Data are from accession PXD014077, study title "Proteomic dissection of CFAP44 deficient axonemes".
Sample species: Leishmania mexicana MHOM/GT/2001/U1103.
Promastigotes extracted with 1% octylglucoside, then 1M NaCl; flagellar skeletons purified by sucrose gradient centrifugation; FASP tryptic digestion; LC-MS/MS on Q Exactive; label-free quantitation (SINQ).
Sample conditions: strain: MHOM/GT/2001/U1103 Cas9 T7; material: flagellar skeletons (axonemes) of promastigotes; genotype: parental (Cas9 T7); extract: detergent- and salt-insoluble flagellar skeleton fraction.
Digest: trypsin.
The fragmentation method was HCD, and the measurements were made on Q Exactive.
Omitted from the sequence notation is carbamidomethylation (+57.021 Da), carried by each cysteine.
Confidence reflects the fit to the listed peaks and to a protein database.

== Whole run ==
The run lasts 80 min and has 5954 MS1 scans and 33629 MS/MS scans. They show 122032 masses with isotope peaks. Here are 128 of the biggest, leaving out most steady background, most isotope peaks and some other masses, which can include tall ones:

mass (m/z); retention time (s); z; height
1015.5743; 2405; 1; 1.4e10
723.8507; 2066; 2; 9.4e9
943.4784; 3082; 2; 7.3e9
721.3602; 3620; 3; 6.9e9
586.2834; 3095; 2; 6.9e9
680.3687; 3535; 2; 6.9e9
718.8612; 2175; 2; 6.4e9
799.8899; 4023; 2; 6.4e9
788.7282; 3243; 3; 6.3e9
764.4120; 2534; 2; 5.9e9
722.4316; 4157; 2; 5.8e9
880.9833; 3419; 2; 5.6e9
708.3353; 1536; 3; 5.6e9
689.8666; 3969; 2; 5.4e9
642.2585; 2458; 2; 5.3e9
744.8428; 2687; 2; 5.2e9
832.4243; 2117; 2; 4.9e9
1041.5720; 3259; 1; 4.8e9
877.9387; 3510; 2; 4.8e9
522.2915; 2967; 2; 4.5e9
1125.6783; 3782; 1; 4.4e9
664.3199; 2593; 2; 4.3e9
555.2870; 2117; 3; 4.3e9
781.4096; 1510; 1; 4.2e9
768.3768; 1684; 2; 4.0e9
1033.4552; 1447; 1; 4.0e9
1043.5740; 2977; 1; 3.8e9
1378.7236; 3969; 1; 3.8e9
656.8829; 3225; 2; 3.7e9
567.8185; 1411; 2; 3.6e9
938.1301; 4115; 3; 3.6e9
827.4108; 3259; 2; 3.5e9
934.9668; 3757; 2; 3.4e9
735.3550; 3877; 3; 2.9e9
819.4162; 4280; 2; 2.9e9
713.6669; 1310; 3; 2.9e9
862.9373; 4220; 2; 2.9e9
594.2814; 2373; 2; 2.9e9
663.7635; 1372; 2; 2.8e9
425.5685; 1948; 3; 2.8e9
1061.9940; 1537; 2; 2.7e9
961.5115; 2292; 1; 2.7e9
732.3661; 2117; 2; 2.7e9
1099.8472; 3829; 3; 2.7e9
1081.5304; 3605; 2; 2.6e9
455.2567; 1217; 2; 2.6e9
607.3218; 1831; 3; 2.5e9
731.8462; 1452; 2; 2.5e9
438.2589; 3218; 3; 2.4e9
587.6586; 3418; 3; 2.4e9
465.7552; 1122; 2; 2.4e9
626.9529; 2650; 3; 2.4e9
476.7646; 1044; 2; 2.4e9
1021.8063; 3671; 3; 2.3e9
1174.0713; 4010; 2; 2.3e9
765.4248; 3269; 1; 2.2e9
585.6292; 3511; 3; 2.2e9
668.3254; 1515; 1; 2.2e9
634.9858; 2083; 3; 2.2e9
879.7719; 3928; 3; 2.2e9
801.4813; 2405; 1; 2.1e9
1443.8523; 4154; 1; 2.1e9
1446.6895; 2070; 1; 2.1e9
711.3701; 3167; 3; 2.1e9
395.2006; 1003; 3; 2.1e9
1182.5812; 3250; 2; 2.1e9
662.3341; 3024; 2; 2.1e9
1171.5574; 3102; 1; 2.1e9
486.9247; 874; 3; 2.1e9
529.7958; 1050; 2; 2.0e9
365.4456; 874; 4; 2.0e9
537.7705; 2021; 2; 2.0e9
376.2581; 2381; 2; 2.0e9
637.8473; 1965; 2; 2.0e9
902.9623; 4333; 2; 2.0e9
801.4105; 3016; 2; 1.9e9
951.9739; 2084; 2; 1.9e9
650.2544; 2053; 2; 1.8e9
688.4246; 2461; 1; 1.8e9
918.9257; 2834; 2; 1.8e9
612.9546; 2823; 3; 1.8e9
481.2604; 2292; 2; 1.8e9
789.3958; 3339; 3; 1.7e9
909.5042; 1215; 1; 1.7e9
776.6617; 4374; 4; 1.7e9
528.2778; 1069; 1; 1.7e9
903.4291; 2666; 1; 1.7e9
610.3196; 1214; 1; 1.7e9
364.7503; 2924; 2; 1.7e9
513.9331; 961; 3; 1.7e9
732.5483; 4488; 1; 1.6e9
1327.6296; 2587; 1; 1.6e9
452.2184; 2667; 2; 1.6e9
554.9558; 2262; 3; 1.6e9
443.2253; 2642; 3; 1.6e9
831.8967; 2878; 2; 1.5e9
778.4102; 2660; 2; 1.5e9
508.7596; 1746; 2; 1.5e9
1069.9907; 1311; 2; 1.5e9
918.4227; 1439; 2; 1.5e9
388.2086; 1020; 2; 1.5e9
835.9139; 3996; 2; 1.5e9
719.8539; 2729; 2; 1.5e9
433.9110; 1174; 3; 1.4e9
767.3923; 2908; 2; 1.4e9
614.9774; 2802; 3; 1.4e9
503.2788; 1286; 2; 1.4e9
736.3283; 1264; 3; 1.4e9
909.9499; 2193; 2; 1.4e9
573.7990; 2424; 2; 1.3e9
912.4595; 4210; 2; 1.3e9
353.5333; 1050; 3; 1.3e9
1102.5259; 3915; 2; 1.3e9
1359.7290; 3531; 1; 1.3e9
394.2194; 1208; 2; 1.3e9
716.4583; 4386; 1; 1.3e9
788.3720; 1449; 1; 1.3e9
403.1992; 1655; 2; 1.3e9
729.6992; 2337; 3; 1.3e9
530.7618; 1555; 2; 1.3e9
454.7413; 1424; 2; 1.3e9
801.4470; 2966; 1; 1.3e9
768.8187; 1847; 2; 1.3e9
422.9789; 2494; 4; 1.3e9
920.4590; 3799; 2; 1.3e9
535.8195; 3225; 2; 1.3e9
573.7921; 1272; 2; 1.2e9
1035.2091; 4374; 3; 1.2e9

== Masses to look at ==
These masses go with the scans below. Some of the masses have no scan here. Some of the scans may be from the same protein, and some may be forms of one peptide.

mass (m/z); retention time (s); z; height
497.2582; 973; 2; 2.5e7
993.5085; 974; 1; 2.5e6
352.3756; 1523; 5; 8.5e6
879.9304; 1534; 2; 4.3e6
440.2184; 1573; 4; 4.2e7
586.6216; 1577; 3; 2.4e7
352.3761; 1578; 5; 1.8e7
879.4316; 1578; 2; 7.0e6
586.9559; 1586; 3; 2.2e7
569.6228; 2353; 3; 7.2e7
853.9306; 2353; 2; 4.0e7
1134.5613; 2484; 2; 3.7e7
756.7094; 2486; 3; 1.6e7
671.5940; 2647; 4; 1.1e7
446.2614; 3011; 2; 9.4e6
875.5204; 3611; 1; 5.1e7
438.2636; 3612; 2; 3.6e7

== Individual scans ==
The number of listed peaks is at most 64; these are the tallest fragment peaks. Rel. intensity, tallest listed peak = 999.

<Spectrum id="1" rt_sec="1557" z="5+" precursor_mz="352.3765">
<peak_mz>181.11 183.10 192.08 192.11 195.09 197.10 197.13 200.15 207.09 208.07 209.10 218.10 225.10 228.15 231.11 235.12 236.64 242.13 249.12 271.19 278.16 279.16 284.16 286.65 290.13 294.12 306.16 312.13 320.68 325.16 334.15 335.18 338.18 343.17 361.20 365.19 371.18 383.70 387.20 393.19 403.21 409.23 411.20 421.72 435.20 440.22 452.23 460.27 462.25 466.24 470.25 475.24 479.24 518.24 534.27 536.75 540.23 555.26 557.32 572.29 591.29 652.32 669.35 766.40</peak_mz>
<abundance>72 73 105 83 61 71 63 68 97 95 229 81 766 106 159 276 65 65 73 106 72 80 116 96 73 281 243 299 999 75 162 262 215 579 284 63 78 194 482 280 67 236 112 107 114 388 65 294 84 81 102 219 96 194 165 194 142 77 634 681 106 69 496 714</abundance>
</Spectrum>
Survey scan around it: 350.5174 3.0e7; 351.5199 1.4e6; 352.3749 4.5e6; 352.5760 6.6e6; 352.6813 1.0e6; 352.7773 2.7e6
Explained peaks: {"225.10": "b2", "766.40": "y6", "572.29": "y4", "669.35": "y5", "312.13": "b3", "294.12": "b3-H2O", "393.19": "b4-H2O", "335.18": "y5 2+", "306.16": "PAH internal", "475.24": "y3", "338.18": "y2", "383.70": "y6 2+", "411.20": "b4", "207.09": "b2-H2O", "479.24": "y8-NH3 2+", "286.65": "y4 2+", "555.26": "y4-NH3", "197.10": "a2", "652.32": "y5-NH3", "403.21": "PAHP internal", "452.23": "y7 2+"}
Hits:
  SHSVEFPAHPPPHYR [very strong]

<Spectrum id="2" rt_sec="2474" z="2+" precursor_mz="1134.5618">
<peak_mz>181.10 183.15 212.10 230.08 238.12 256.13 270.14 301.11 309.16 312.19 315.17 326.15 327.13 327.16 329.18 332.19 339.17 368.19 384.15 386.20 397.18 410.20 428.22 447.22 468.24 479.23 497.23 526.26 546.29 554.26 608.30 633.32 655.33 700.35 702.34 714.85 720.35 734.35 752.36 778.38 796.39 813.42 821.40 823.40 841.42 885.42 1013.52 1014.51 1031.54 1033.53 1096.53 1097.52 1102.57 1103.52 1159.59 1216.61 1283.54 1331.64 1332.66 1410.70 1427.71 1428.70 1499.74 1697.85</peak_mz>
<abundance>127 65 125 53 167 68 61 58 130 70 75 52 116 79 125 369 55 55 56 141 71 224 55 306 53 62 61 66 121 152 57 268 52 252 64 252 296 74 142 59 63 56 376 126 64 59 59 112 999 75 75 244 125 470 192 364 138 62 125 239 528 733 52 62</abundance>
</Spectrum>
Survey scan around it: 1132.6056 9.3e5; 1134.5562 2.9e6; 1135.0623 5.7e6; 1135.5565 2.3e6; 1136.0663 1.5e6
Explained peaks: {"1031.54": "y10", "1428.70": "y15 isotope", "1427.71": "y15", "821.40": "y8", "332.19": "y3", "1216.61": "y13", "447.22": "y4", "720.35": "y7", "633.32": "y6", "1410.70": "y15-NH3", "1159.59": "y12", "238.12": "TGP-H2O internal", "554.26": "b7-H2O", "752.36": "b9-H2O", "823.40": "b10-H2O", "212.10": "PN internal", "329.18": "GGLT internal", "1102.57": "y11", "546.29": "y5", "1014.51": "y10-NH3", "327.16": "GPTA internal", "315.17": "y3-NH3", "397.18": "PNGGA internal", "312.19": "PLT internal", "256.13": "TGP internal", "702.34": "y7-H2O", "841.42": "b10", "497.23": "b6-H2O", "270.14": "PTA internal", "1013.52": "y10-H2O", "301.11": "b4", "230.08": "N(deam)GG internal", "326.15": "PNGG internal"}
Hits:
  AN(deam)GGLTGPTAPNGGAPLTSSVDGQK [strong]

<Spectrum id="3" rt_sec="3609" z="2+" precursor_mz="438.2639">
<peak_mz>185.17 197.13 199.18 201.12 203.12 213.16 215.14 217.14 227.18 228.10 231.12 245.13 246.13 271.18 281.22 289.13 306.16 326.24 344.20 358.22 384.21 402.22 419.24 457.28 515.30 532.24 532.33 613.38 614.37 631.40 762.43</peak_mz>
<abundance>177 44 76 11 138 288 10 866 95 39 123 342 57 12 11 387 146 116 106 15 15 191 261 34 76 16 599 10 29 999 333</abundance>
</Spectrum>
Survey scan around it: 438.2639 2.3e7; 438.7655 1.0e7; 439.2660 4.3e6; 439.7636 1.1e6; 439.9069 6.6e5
Explained peaks: {"631.40": "y5", "217.14": "a2", "532.33": "y4", "289.13": "y2-NH3", "245.13": "b2", "762.43": "y6", "213.16": "VL internal", "419.24": "y3", "402.22": "y3-NH3", "185.17": "VL-CO internal", "306.16": "y2", "203.12": "MV-CO internal", "231.12": "MV internal", "326.24": "VLL internal", "344.20": "b3", "227.18": "LL internal", "515.30": "y4-NH3", "199.18": "LL-CO internal", "457.28": "b4", "614.37": "y5-NH3", "358.22": "LLM internal"}
Hits:
  LMVLLMR [very strong]

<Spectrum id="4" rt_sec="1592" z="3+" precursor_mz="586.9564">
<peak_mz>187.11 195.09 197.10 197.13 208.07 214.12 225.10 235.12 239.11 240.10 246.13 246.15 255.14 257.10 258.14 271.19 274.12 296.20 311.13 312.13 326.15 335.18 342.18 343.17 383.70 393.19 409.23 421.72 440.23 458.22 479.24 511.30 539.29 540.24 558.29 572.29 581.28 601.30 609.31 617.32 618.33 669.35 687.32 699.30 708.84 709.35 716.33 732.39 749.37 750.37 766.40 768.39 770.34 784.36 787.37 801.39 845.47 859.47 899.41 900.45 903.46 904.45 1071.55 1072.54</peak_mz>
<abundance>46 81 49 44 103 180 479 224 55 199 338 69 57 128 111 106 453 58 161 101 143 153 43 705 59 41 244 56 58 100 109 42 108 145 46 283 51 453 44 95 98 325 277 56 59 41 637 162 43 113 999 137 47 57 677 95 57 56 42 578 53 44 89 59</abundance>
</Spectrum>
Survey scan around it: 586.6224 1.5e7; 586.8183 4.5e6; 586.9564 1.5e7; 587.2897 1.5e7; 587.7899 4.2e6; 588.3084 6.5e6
Explained peaks: {"766.40": "y6", "225.10": "b2", "601.30": "y10-NH3 2+", "669.35": "y5", "572.29": "y4", "687.32": "b6", "335.18": "y5 2+", "540.24": "b5", "750.37": "y6-NH3 isotope", "479.24": "y8-NH3 2+", "312.13": "b3", "458.22": "y3-NH3", "1071.55": "y9", "383.70": "y6 2+", "784.36": "b7", "903.46": "y7", "197.10": "a2", "749.37": "y6-NH3", "393.19": "b4-H2O"}
Hits:
  SHSVEFPAHPPPHYR via the M+1 peak [very strong]

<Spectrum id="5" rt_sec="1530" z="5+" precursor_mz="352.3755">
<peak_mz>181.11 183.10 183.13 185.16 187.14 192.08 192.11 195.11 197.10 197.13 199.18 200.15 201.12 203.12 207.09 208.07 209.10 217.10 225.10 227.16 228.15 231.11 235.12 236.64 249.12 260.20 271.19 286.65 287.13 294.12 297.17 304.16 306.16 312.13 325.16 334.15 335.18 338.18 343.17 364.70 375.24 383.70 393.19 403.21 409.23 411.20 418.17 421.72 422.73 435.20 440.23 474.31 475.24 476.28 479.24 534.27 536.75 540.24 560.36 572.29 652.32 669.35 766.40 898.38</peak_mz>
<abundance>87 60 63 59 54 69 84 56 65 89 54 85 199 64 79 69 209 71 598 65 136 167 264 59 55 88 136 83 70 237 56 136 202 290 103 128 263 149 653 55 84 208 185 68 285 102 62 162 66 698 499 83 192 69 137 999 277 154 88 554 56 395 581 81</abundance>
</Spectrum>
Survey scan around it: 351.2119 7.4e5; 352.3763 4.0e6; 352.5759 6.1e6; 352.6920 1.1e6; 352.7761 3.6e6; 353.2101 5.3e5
Same precursor as scan 1 and at about the same time. The peaks in common include scan 1's y2, y3, y4, y4 2+, y5, y5 2+, y6 and y6 2+.
Explained peaks: {"225.10": "b2", "766.40": "y6", "572.29": "y4", "669.35": "y5", "312.13": "b3", "335.18": "y5 2+", "294.12": "b3-H2O", "383.70": "y6 2+", "306.16": "PAH internal", "475.24": "y3", "393.19": "b4-H2O", "540.24": "b5", "338.18": "y2", "479.24": "y8-NH3 2+", "411.20": "b4", "286.65": "y4 2+", "207.09": "b2-H2O", "403.21": "PAHP internal", "197.10": "a2", "652.32": "y5-NH3"}
Hits:
  SHSVEFPAHPPPHYR [very strong]

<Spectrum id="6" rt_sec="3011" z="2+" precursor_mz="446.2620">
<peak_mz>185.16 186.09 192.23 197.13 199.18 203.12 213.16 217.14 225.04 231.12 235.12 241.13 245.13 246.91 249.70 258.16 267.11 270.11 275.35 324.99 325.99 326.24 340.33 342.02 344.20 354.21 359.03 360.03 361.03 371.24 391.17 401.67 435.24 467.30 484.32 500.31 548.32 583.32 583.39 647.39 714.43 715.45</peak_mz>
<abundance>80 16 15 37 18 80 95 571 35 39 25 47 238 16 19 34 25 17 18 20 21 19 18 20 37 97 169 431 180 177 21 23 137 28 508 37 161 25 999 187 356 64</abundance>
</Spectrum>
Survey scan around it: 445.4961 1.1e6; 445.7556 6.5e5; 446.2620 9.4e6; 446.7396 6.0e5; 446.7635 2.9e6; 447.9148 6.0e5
Compared with scan 3, this peptide measures about 16.00 Da heavier. The peaks in common include scan 3's b2 and b3. Moved by the same mass: that scan's y3 to 435.24, y4 to 548.32, y5 to 647.39.
Explained peaks: {"583.39": "y5-CH4SO", "217.14": "a2", "484.32": "y4-CH4SO", "714.43": "y6-CH4SO", "245.13": "b2", "647.39": "y5", "371.24": "y3-CH4SO", "548.32": "y4", "435.24": "y3", "344.20": "b3", "258.16": "y2-CH4SO", "326.24": "VLL internal"}
Hits:
  LMVLLM(ox)R [strong]

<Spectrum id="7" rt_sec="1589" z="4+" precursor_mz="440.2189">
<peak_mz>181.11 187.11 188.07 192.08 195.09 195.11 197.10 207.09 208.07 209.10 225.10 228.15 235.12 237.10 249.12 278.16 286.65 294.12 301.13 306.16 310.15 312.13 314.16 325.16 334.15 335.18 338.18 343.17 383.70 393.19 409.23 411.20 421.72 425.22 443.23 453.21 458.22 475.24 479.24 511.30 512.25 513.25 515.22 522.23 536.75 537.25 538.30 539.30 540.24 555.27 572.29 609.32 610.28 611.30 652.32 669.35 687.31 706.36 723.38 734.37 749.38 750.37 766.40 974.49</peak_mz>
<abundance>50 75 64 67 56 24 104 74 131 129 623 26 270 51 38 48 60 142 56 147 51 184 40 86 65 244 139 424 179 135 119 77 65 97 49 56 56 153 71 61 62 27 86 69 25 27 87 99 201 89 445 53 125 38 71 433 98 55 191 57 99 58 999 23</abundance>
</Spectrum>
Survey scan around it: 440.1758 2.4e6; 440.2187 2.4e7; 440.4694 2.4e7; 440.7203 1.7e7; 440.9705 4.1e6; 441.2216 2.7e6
Same neutral mass as scan 1, at another charge. Shared peaks include scan 1's y2, y3, y4, y4 2+, y5, y5 2+, y6 and y6 2+.
Explained peaks: {"766.40": "y6", "225.10": "b2", "572.29": "y4", "669.35": "y5", "235.12": "HP internal", "335.18": "y5 2+", "540.24": "b5", "312.13": "b3", "383.70": "y6 2+", "475.24": "y3", "306.16": "PAH internal", "294.12": "b3-H2O", "338.18": "y2", "393.19": "b4-H2O", "209.10": "AH internal", "197.10": "a2", "749.38": "y6-NH3", "687.31": "b6", "555.27": "y4-NH3", "411.20": "b4", "187.11": "SV internal", "207.09": "b2-H2O", "652.32": "y5-NH3", "479.24": "y8-NH3 2+", "522.23": "b5-H2O", "286.65": "y4 2+", "458.22": "y3-NH3", "301.13": "HY internal", "181.11": "AH-CO internal", "195.11": "PP internal", "974.49": "y8"}
Hits:
  SHSVEFPAHPPPHYR [very strong]

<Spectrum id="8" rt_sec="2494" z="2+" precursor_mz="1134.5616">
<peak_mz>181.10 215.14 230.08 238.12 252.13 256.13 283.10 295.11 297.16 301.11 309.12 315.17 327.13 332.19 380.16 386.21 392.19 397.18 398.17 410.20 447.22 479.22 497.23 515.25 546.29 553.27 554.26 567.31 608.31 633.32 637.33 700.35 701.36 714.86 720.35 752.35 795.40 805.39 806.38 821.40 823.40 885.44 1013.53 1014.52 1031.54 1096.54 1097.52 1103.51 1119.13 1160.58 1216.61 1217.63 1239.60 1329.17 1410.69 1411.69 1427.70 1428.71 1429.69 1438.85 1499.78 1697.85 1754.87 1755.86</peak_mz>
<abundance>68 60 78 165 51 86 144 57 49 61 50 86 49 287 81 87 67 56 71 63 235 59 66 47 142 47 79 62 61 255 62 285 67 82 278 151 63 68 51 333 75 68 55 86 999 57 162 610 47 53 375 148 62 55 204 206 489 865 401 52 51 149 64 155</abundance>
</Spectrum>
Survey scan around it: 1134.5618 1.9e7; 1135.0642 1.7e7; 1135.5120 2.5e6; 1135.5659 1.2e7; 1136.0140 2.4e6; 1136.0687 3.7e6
Same precursor as scan 2 and at about the same time. Recurring here: scan 2's y4, y5, y6, y7, y8, y10, y13 and y15.
Explained peaks: {"1031.54": "y10", "1427.70": "y15", "1429.69": "b17-H2O", "1216.61": "y13", "821.40": "y8", "332.19": "y3", "720.35": "y7", "633.32": "y6", "447.22": "y4", "1411.69": "y15-NH3 isotope", "1410.69": "y15-NH3", "238.12": "TGP-H2O internal", "752.35": "b9-H2O", "283.10": "b4-H2O", "546.29": "y5", "1014.52": "y10-NH3", "256.13": "TGP internal", "315.17": "y3-NH3", "554.26": "b7-H2O", "230.08": "N(deam)GG internal", "823.40": "b10-H2O", "497.23": "b6-H2O", "301.11": "b4", "215.14": "LT internal", "397.18": "PNGGA internal", "1013.53": "y10-H2O", "515.25": "b6"}
Hits:
  AN(deam)GGLTGPTAPNGGAPLTSSVDGQK [moderate]
  ANGGLTGPTAPN(deam)GGAPLTSSVDGQK [very weak]
These differ only in where the modification sits.

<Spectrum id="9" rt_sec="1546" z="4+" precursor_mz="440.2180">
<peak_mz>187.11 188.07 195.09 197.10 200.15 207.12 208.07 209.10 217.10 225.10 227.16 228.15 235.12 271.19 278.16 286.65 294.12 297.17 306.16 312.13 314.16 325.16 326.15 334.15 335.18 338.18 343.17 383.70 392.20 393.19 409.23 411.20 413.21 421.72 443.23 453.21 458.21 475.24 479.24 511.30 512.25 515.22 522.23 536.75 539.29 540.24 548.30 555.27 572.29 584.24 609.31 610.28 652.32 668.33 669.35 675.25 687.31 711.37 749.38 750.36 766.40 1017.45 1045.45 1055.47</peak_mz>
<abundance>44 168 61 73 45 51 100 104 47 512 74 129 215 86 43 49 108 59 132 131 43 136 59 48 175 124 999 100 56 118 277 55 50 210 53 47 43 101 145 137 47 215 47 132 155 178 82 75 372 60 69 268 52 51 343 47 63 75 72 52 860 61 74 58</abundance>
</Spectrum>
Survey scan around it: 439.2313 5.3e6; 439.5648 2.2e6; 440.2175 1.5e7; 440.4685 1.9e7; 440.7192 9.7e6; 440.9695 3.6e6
Same neutral mass as scan 5, at another charge and at about the same time. Recurring here: that scan's y2, y3, y4, y4 2+, y5, y5 2+, y6 and y6 2+.
Explained peaks: {"766.40": "y6", "225.10": "b2", "572.29": "y4", "669.35": "y5", "235.12": "HP internal", "540.24": "b5", "335.18": "y5 2+", "479.24": "y8-NH3 2+", "306.16": "PAH internal", "312.13": "b3", "338.18": "y2", "393.19": "b4-H2O", "294.12": "b3-H2O", "209.10": "AH internal", "475.24": "y3", "383.70": "y6 2+", "555.27": "y4-NH3", "197.10": "a2", "749.38": "y6-NH3", "687.31": "b6", "411.20": "b4", "652.32": "y5-NH3", "207.12": "HP-CO internal", "286.65": "y4 2+", "522.23": "b5-H2O", "187.11": "SV internal", "458.21": "y3-NH3"}
Hits:
  SHSVEFPAHPPPHYR [very strong]

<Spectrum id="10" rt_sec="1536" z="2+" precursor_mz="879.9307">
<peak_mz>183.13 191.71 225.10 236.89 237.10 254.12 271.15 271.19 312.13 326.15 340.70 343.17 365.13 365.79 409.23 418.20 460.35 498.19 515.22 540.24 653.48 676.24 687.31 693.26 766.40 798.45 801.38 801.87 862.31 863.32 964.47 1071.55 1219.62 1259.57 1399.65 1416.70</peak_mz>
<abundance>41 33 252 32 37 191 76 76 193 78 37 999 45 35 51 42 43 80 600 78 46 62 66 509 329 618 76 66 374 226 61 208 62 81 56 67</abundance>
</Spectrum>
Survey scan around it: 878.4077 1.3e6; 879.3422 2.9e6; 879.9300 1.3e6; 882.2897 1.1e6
Explained peaks: {"766.40": "y6", "225.10": "b2", "1071.55": "y9", "312.13": "b3", "540.24": "b5", "687.31": "b6"}
Hits:
  SHSVEFPAHPPPHYR via the M+1 peak [moderate]

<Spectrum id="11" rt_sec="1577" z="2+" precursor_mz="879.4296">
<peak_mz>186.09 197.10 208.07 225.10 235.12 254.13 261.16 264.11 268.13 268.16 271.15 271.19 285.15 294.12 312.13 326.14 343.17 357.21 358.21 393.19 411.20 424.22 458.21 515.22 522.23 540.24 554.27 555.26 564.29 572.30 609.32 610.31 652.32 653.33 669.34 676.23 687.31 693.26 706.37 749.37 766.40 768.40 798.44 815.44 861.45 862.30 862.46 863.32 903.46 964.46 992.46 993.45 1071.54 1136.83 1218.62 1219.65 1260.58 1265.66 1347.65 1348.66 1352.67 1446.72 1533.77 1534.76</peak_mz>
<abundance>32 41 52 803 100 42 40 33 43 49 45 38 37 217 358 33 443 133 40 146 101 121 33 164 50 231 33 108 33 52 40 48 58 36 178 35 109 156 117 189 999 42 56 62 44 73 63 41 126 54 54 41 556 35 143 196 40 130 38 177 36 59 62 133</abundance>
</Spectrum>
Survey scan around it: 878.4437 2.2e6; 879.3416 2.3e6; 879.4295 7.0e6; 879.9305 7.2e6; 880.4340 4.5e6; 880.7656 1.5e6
The same neutral mass as scan 1, in a different charge state and at about the same time. Shared peaks include that scan's b2, b3, b4, y4, y5 and y6.
Explained peaks: {"766.40": "y6", "225.10": "b2", "1071.54": "y9", "312.13": "b3", "540.24": "b5", "294.12": "b3-H2O", "749.37": "y6-NH3", "669.34": "y5", "393.19": "b4-H2O", "1218.62": "y10", "903.46": "y7", "687.31": "b6", "555.26": "y4-NH3", "411.20": "b4", "235.12": "HP internal", "1533.77": "y13", "1446.72": "y12", "652.32": "y5-NH3", "992.46": "b9", "572.30": "y4", "522.23": "b5-H2O", "197.10": "a2", "1347.65": "y11", "458.21": "y3-NH3"}
Hits:
  SHSVEFPAHPPPHYR [very strong]

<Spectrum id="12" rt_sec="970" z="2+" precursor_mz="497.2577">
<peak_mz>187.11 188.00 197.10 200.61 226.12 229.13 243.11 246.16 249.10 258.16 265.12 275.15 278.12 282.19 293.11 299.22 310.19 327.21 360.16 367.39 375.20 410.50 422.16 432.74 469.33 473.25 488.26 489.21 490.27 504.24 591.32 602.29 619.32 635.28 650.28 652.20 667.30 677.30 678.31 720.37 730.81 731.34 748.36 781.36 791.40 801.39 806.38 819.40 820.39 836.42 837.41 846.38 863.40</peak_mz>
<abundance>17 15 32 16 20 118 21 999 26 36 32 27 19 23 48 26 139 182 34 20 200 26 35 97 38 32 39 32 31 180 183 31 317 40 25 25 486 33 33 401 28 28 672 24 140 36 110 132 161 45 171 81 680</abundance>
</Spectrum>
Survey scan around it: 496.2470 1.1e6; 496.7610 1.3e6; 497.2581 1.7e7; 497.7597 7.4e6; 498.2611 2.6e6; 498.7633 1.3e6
Explained peaks: {"246.16": "y2", "863.40": "y7-NH3", "748.36": "b6", "667.30": "y5", "720.37": "a6", "619.32": "b5", "375.20": "y3", "591.32": "a5", "327.21": "b3", "504.24": "y4", "791.40": "a7", "310.19": "b3-NH3", "819.40": "b7", "229.13": "y2-NH3", "806.38": "y6-NH3", "293.11": "YE internal", "488.26": "precursor-H2O 2+", "801.39": "b7-H2O", "422.16": "YEE internal", "473.25": "b4-NH3", "265.12": "YE-CO internal", "602.29": "b5-NH3", "490.27": "b4", "731.34": "b6-NH3", "299.22": "a3", "650.28": "y5-NH3"}
Hits:
  LGRYEEAR [very strong]

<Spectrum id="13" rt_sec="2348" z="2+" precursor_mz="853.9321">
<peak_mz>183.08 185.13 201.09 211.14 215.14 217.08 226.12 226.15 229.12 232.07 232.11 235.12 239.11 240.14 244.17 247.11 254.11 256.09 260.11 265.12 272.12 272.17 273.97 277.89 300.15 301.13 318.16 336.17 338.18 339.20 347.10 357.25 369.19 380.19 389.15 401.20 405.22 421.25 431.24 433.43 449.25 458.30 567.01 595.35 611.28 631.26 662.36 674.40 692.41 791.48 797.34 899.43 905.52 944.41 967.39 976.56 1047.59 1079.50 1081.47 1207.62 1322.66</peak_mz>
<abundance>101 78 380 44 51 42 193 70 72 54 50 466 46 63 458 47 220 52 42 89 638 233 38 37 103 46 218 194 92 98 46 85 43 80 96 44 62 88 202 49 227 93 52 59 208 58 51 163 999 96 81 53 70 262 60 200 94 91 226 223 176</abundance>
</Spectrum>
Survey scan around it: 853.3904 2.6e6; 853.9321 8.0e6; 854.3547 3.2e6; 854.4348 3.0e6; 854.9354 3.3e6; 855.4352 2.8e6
Explained peaks: {"692.41": "y6", "272.12": "b3", "235.12": "PH internal", "244.17": "y2", "201.09": "b2", "449.25": "PHTL internal", "1207.62": "y11", "254.11": "b3-H2O", "318.16": "PHT-H2O internal", "976.56": "y9", "336.17": "PHT internal", "1322.66": "y12", "674.40": "y6-H2O", "300.15": "ALD internal", "183.08": "b2-H2O", "791.48": "y7", "389.15": "LDC internal", "1047.59": "y10", "458.30": "y4", "357.25": "y3", "185.13": "AL internal", "229.12": "LD internal", "905.52": "y8", "226.15": "y2-H2O", "595.35": "y5", "232.07": "CA internal", "215.14": "TL internal", "239.11": "HT internal", "347.10": "DCA internal", "211.14": "LP internal"}
Hits:
  EAALDCAANVPHTLPK [very strong]

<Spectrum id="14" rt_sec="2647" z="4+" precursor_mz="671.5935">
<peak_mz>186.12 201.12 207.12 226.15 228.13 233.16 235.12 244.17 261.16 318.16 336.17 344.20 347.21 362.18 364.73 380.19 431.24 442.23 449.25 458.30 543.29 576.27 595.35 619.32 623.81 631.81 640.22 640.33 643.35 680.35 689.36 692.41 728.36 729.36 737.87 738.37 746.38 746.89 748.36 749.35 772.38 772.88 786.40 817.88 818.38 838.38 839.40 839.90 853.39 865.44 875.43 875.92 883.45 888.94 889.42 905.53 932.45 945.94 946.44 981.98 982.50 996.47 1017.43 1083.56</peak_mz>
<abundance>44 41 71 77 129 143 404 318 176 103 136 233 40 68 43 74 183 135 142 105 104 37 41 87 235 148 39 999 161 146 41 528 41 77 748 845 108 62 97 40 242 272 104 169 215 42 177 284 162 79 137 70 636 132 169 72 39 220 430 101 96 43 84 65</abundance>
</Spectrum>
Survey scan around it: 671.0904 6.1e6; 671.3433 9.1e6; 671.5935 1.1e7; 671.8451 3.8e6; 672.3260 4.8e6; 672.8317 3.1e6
Explained peaks: {"738.37": "b13 2+ isotope", "737.87": "b13 2+", "692.41": "y6", "946.44": "b17 2+ isotope", "244.17": "y2", "623.81": "b11 2+", "945.94": "b17 2+", "818.38": "b14 2+ isotope", "817.88": "b14 2+", "853.39": "b15 2+", "680.35": "b12 2+", "449.25": "PHTL internal", "336.17": "PHT internal", "458.30": "y4", "318.16": "PHT-H2O internal", "748.36": "b6", "619.32": "b5", "226.15": "y2-H2O", "729.36": "b13-NH3 2+", "905.53": "y8", "595.35": "y5"}
Hits:
  LGRYEEAREAALDCAANVPHTLPK via the M+2 peak [very strong]

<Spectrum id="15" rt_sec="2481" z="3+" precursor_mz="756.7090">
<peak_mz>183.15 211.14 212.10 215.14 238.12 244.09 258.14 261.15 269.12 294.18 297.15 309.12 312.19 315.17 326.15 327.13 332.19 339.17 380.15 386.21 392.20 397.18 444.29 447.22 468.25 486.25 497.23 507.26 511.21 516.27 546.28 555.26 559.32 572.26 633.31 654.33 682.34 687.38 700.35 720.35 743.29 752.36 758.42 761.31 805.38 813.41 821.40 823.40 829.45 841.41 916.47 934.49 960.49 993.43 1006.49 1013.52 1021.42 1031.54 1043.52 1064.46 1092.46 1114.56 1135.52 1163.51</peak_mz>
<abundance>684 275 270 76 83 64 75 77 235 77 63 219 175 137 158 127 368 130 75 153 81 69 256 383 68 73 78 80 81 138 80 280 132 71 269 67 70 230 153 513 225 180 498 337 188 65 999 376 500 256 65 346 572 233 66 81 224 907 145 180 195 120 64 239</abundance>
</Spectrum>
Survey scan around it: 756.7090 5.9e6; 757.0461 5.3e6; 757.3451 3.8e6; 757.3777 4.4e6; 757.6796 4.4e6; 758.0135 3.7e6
Same neutral mass as scan 2, in a different charge state and at about the same time. The peaks in common include that scan's b10, y3, y4, y5, y6, y7, y8 and y10.
Explained peaks: {"821.40": "y8", "1031.54": "y10", "720.35": "y7", "447.22": "y4", "823.40": "b10-H2O", "332.19": "y3", "934.49": "y9", "633.31": "y6", "841.41": "b10", "269.12": "PNG internal", "752.36": "b9-H2O", "312.19": "PLT internal", "326.15": "PNGG internal", "516.27": "y10 2+", "315.17": "y3-NH3", "1013.52": "y10-H2O", "546.28": "y5", "507.26": "y10-H2O 2+", "497.23": "b6-H2O", "294.18": "PLT-H2O internal", "258.14": "y2-NH3", "572.26": "b7", "397.18": "PNGGA internal", "813.41": "a10", "916.47": "y9-H2O", "244.09": "b3"}
Hits:
  AN(deam)GGLTGPTAPNGGAPLTSSVDGQK [strong]

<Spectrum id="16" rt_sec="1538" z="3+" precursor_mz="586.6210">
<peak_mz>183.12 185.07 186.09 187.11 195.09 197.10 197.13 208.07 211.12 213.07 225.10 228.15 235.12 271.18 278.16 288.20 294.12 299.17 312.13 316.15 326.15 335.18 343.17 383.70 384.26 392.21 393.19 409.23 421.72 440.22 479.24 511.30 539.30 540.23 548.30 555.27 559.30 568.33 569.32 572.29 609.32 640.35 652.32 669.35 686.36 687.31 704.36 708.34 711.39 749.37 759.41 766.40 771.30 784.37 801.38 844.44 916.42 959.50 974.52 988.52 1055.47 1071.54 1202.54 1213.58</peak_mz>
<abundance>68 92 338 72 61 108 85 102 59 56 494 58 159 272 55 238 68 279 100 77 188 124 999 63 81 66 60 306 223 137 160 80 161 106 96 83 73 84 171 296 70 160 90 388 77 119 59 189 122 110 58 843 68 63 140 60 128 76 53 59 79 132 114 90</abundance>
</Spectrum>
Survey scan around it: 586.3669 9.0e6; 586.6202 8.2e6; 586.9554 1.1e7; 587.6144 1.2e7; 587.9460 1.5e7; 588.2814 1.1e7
The same neutral mass as scan 5, in a different charge state and at about the same time. Recurring here: scan 5's b2, b3, b5, y4, y5, y5 2+, y6 and y6 2+.
Explained peaks: {"766.40": "y6", "225.10": "b2", "669.35": "y5", "572.29": "y4", "479.24": "y8-NH3 2+", "1071.54": "y9", "335.18": "y5 2+", "687.31": "b6", "749.37": "y6-NH3", "197.10": "a2", "540.23": "b5", "312.13": "b3", "652.32": "y5-NH3", "555.27": "y4-NH3", "316.15": "SVE internal", "294.12": "b3-H2O", "383.70": "y6 2+", "784.37": "b7", "393.19": "b4-H2O"}
Hits:
  SHSVEFPAHPPPHYR [very strong]
Likely interfering peptide: RADPVFDDNYRPHR, charge 3, m/z 586.62; its peaks: b2 228.15, b3 343.17, y3 409.23, b4 440.22, b5 539.30, b7 801.38, b8 916.42

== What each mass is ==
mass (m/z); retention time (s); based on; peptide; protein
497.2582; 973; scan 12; LGRYEEAR; Soluble NSF attachment protein, SNAP family protein (E9AJJ4)
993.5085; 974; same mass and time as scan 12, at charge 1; LGRYEEAR; Soluble NSF attachment protein, SNAP family protein (E9AJJ4)
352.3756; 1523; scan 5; SHSVEFPAHPPPHYR; Soluble NSF attachment protein, SNAP family protein (E9AJJ4)
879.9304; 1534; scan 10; SHSVEFPAHPPPHYR via the M+1 peak (uncertain); Soluble NSF attachment protein, SNAP family protein (E9AJJ4), if the peptide is right
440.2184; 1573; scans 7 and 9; SHSVEFPAHPPPHYR; Soluble NSF attachment protein, SNAP family protein (E9AJJ4)
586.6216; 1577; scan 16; SHSVEFPAHPPPHYR; Soluble NSF attachment protein, SNAP family protein (E9AJJ4)
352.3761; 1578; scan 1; SHSVEFPAHPPPHYR; Soluble NSF attachment protein, SNAP family protein (E9AJJ4)
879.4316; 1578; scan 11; SHSVEFPAHPPPHYR; Soluble NSF attachment protein, SNAP family protein (E9AJJ4)
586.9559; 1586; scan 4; SHSVEFPAHPPPHYR via the M+1 peak; Soluble NSF attachment protein, SNAP family protein (E9AJJ4)
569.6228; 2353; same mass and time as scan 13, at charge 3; EAALDCAANVPHTLPK; Soluble NSF attachment protein, SNAP family protein (E9AJJ4)
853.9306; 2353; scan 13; EAALDCAANVPHTLPK; Soluble NSF attachment protein, SNAP family protein (E9AJJ4)
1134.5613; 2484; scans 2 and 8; AN(deam)GGLTGPTAPNGGAPLTSSVDGQK; Soluble NSF attachment protein, SNAP family protein (E9AJJ4)
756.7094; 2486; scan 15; AN(deam)GGLTGPTAPNGGAPLTSSVDGQK; Soluble NSF attachment protein, SNAP family protein (E9AJJ4)
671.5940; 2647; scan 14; LGRYEEAREAALDCAANVPHTLPK via the M+2 peak; Soluble NSF attachment protein, SNAP family protein (E9AJJ4)
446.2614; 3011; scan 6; LMVLLM(ox)R; Soluble NSF attachment protein, SNAP family protein (E9AJJ4)
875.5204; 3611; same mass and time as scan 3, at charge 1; LMVLLMR; Soluble NSF attachment protein, SNAP family protein (E9AJJ4)
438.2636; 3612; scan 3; LMVLLMR; Soluble NSF attachment protein, SNAP family protein (E9AJJ4)

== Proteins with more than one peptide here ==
- Scans 1, 2, 3, 4, 5, 6, 7, 8, 9, 11, 12, 13, 14, 15 and 16: 6 peptides of Soluble NSF attachment protein, SNAP family protein (LMXM_02_0310, E9AJJ4). These scans cover residues 450-489 and 506-536 of its 669 residues. Scan 10 may belong here too.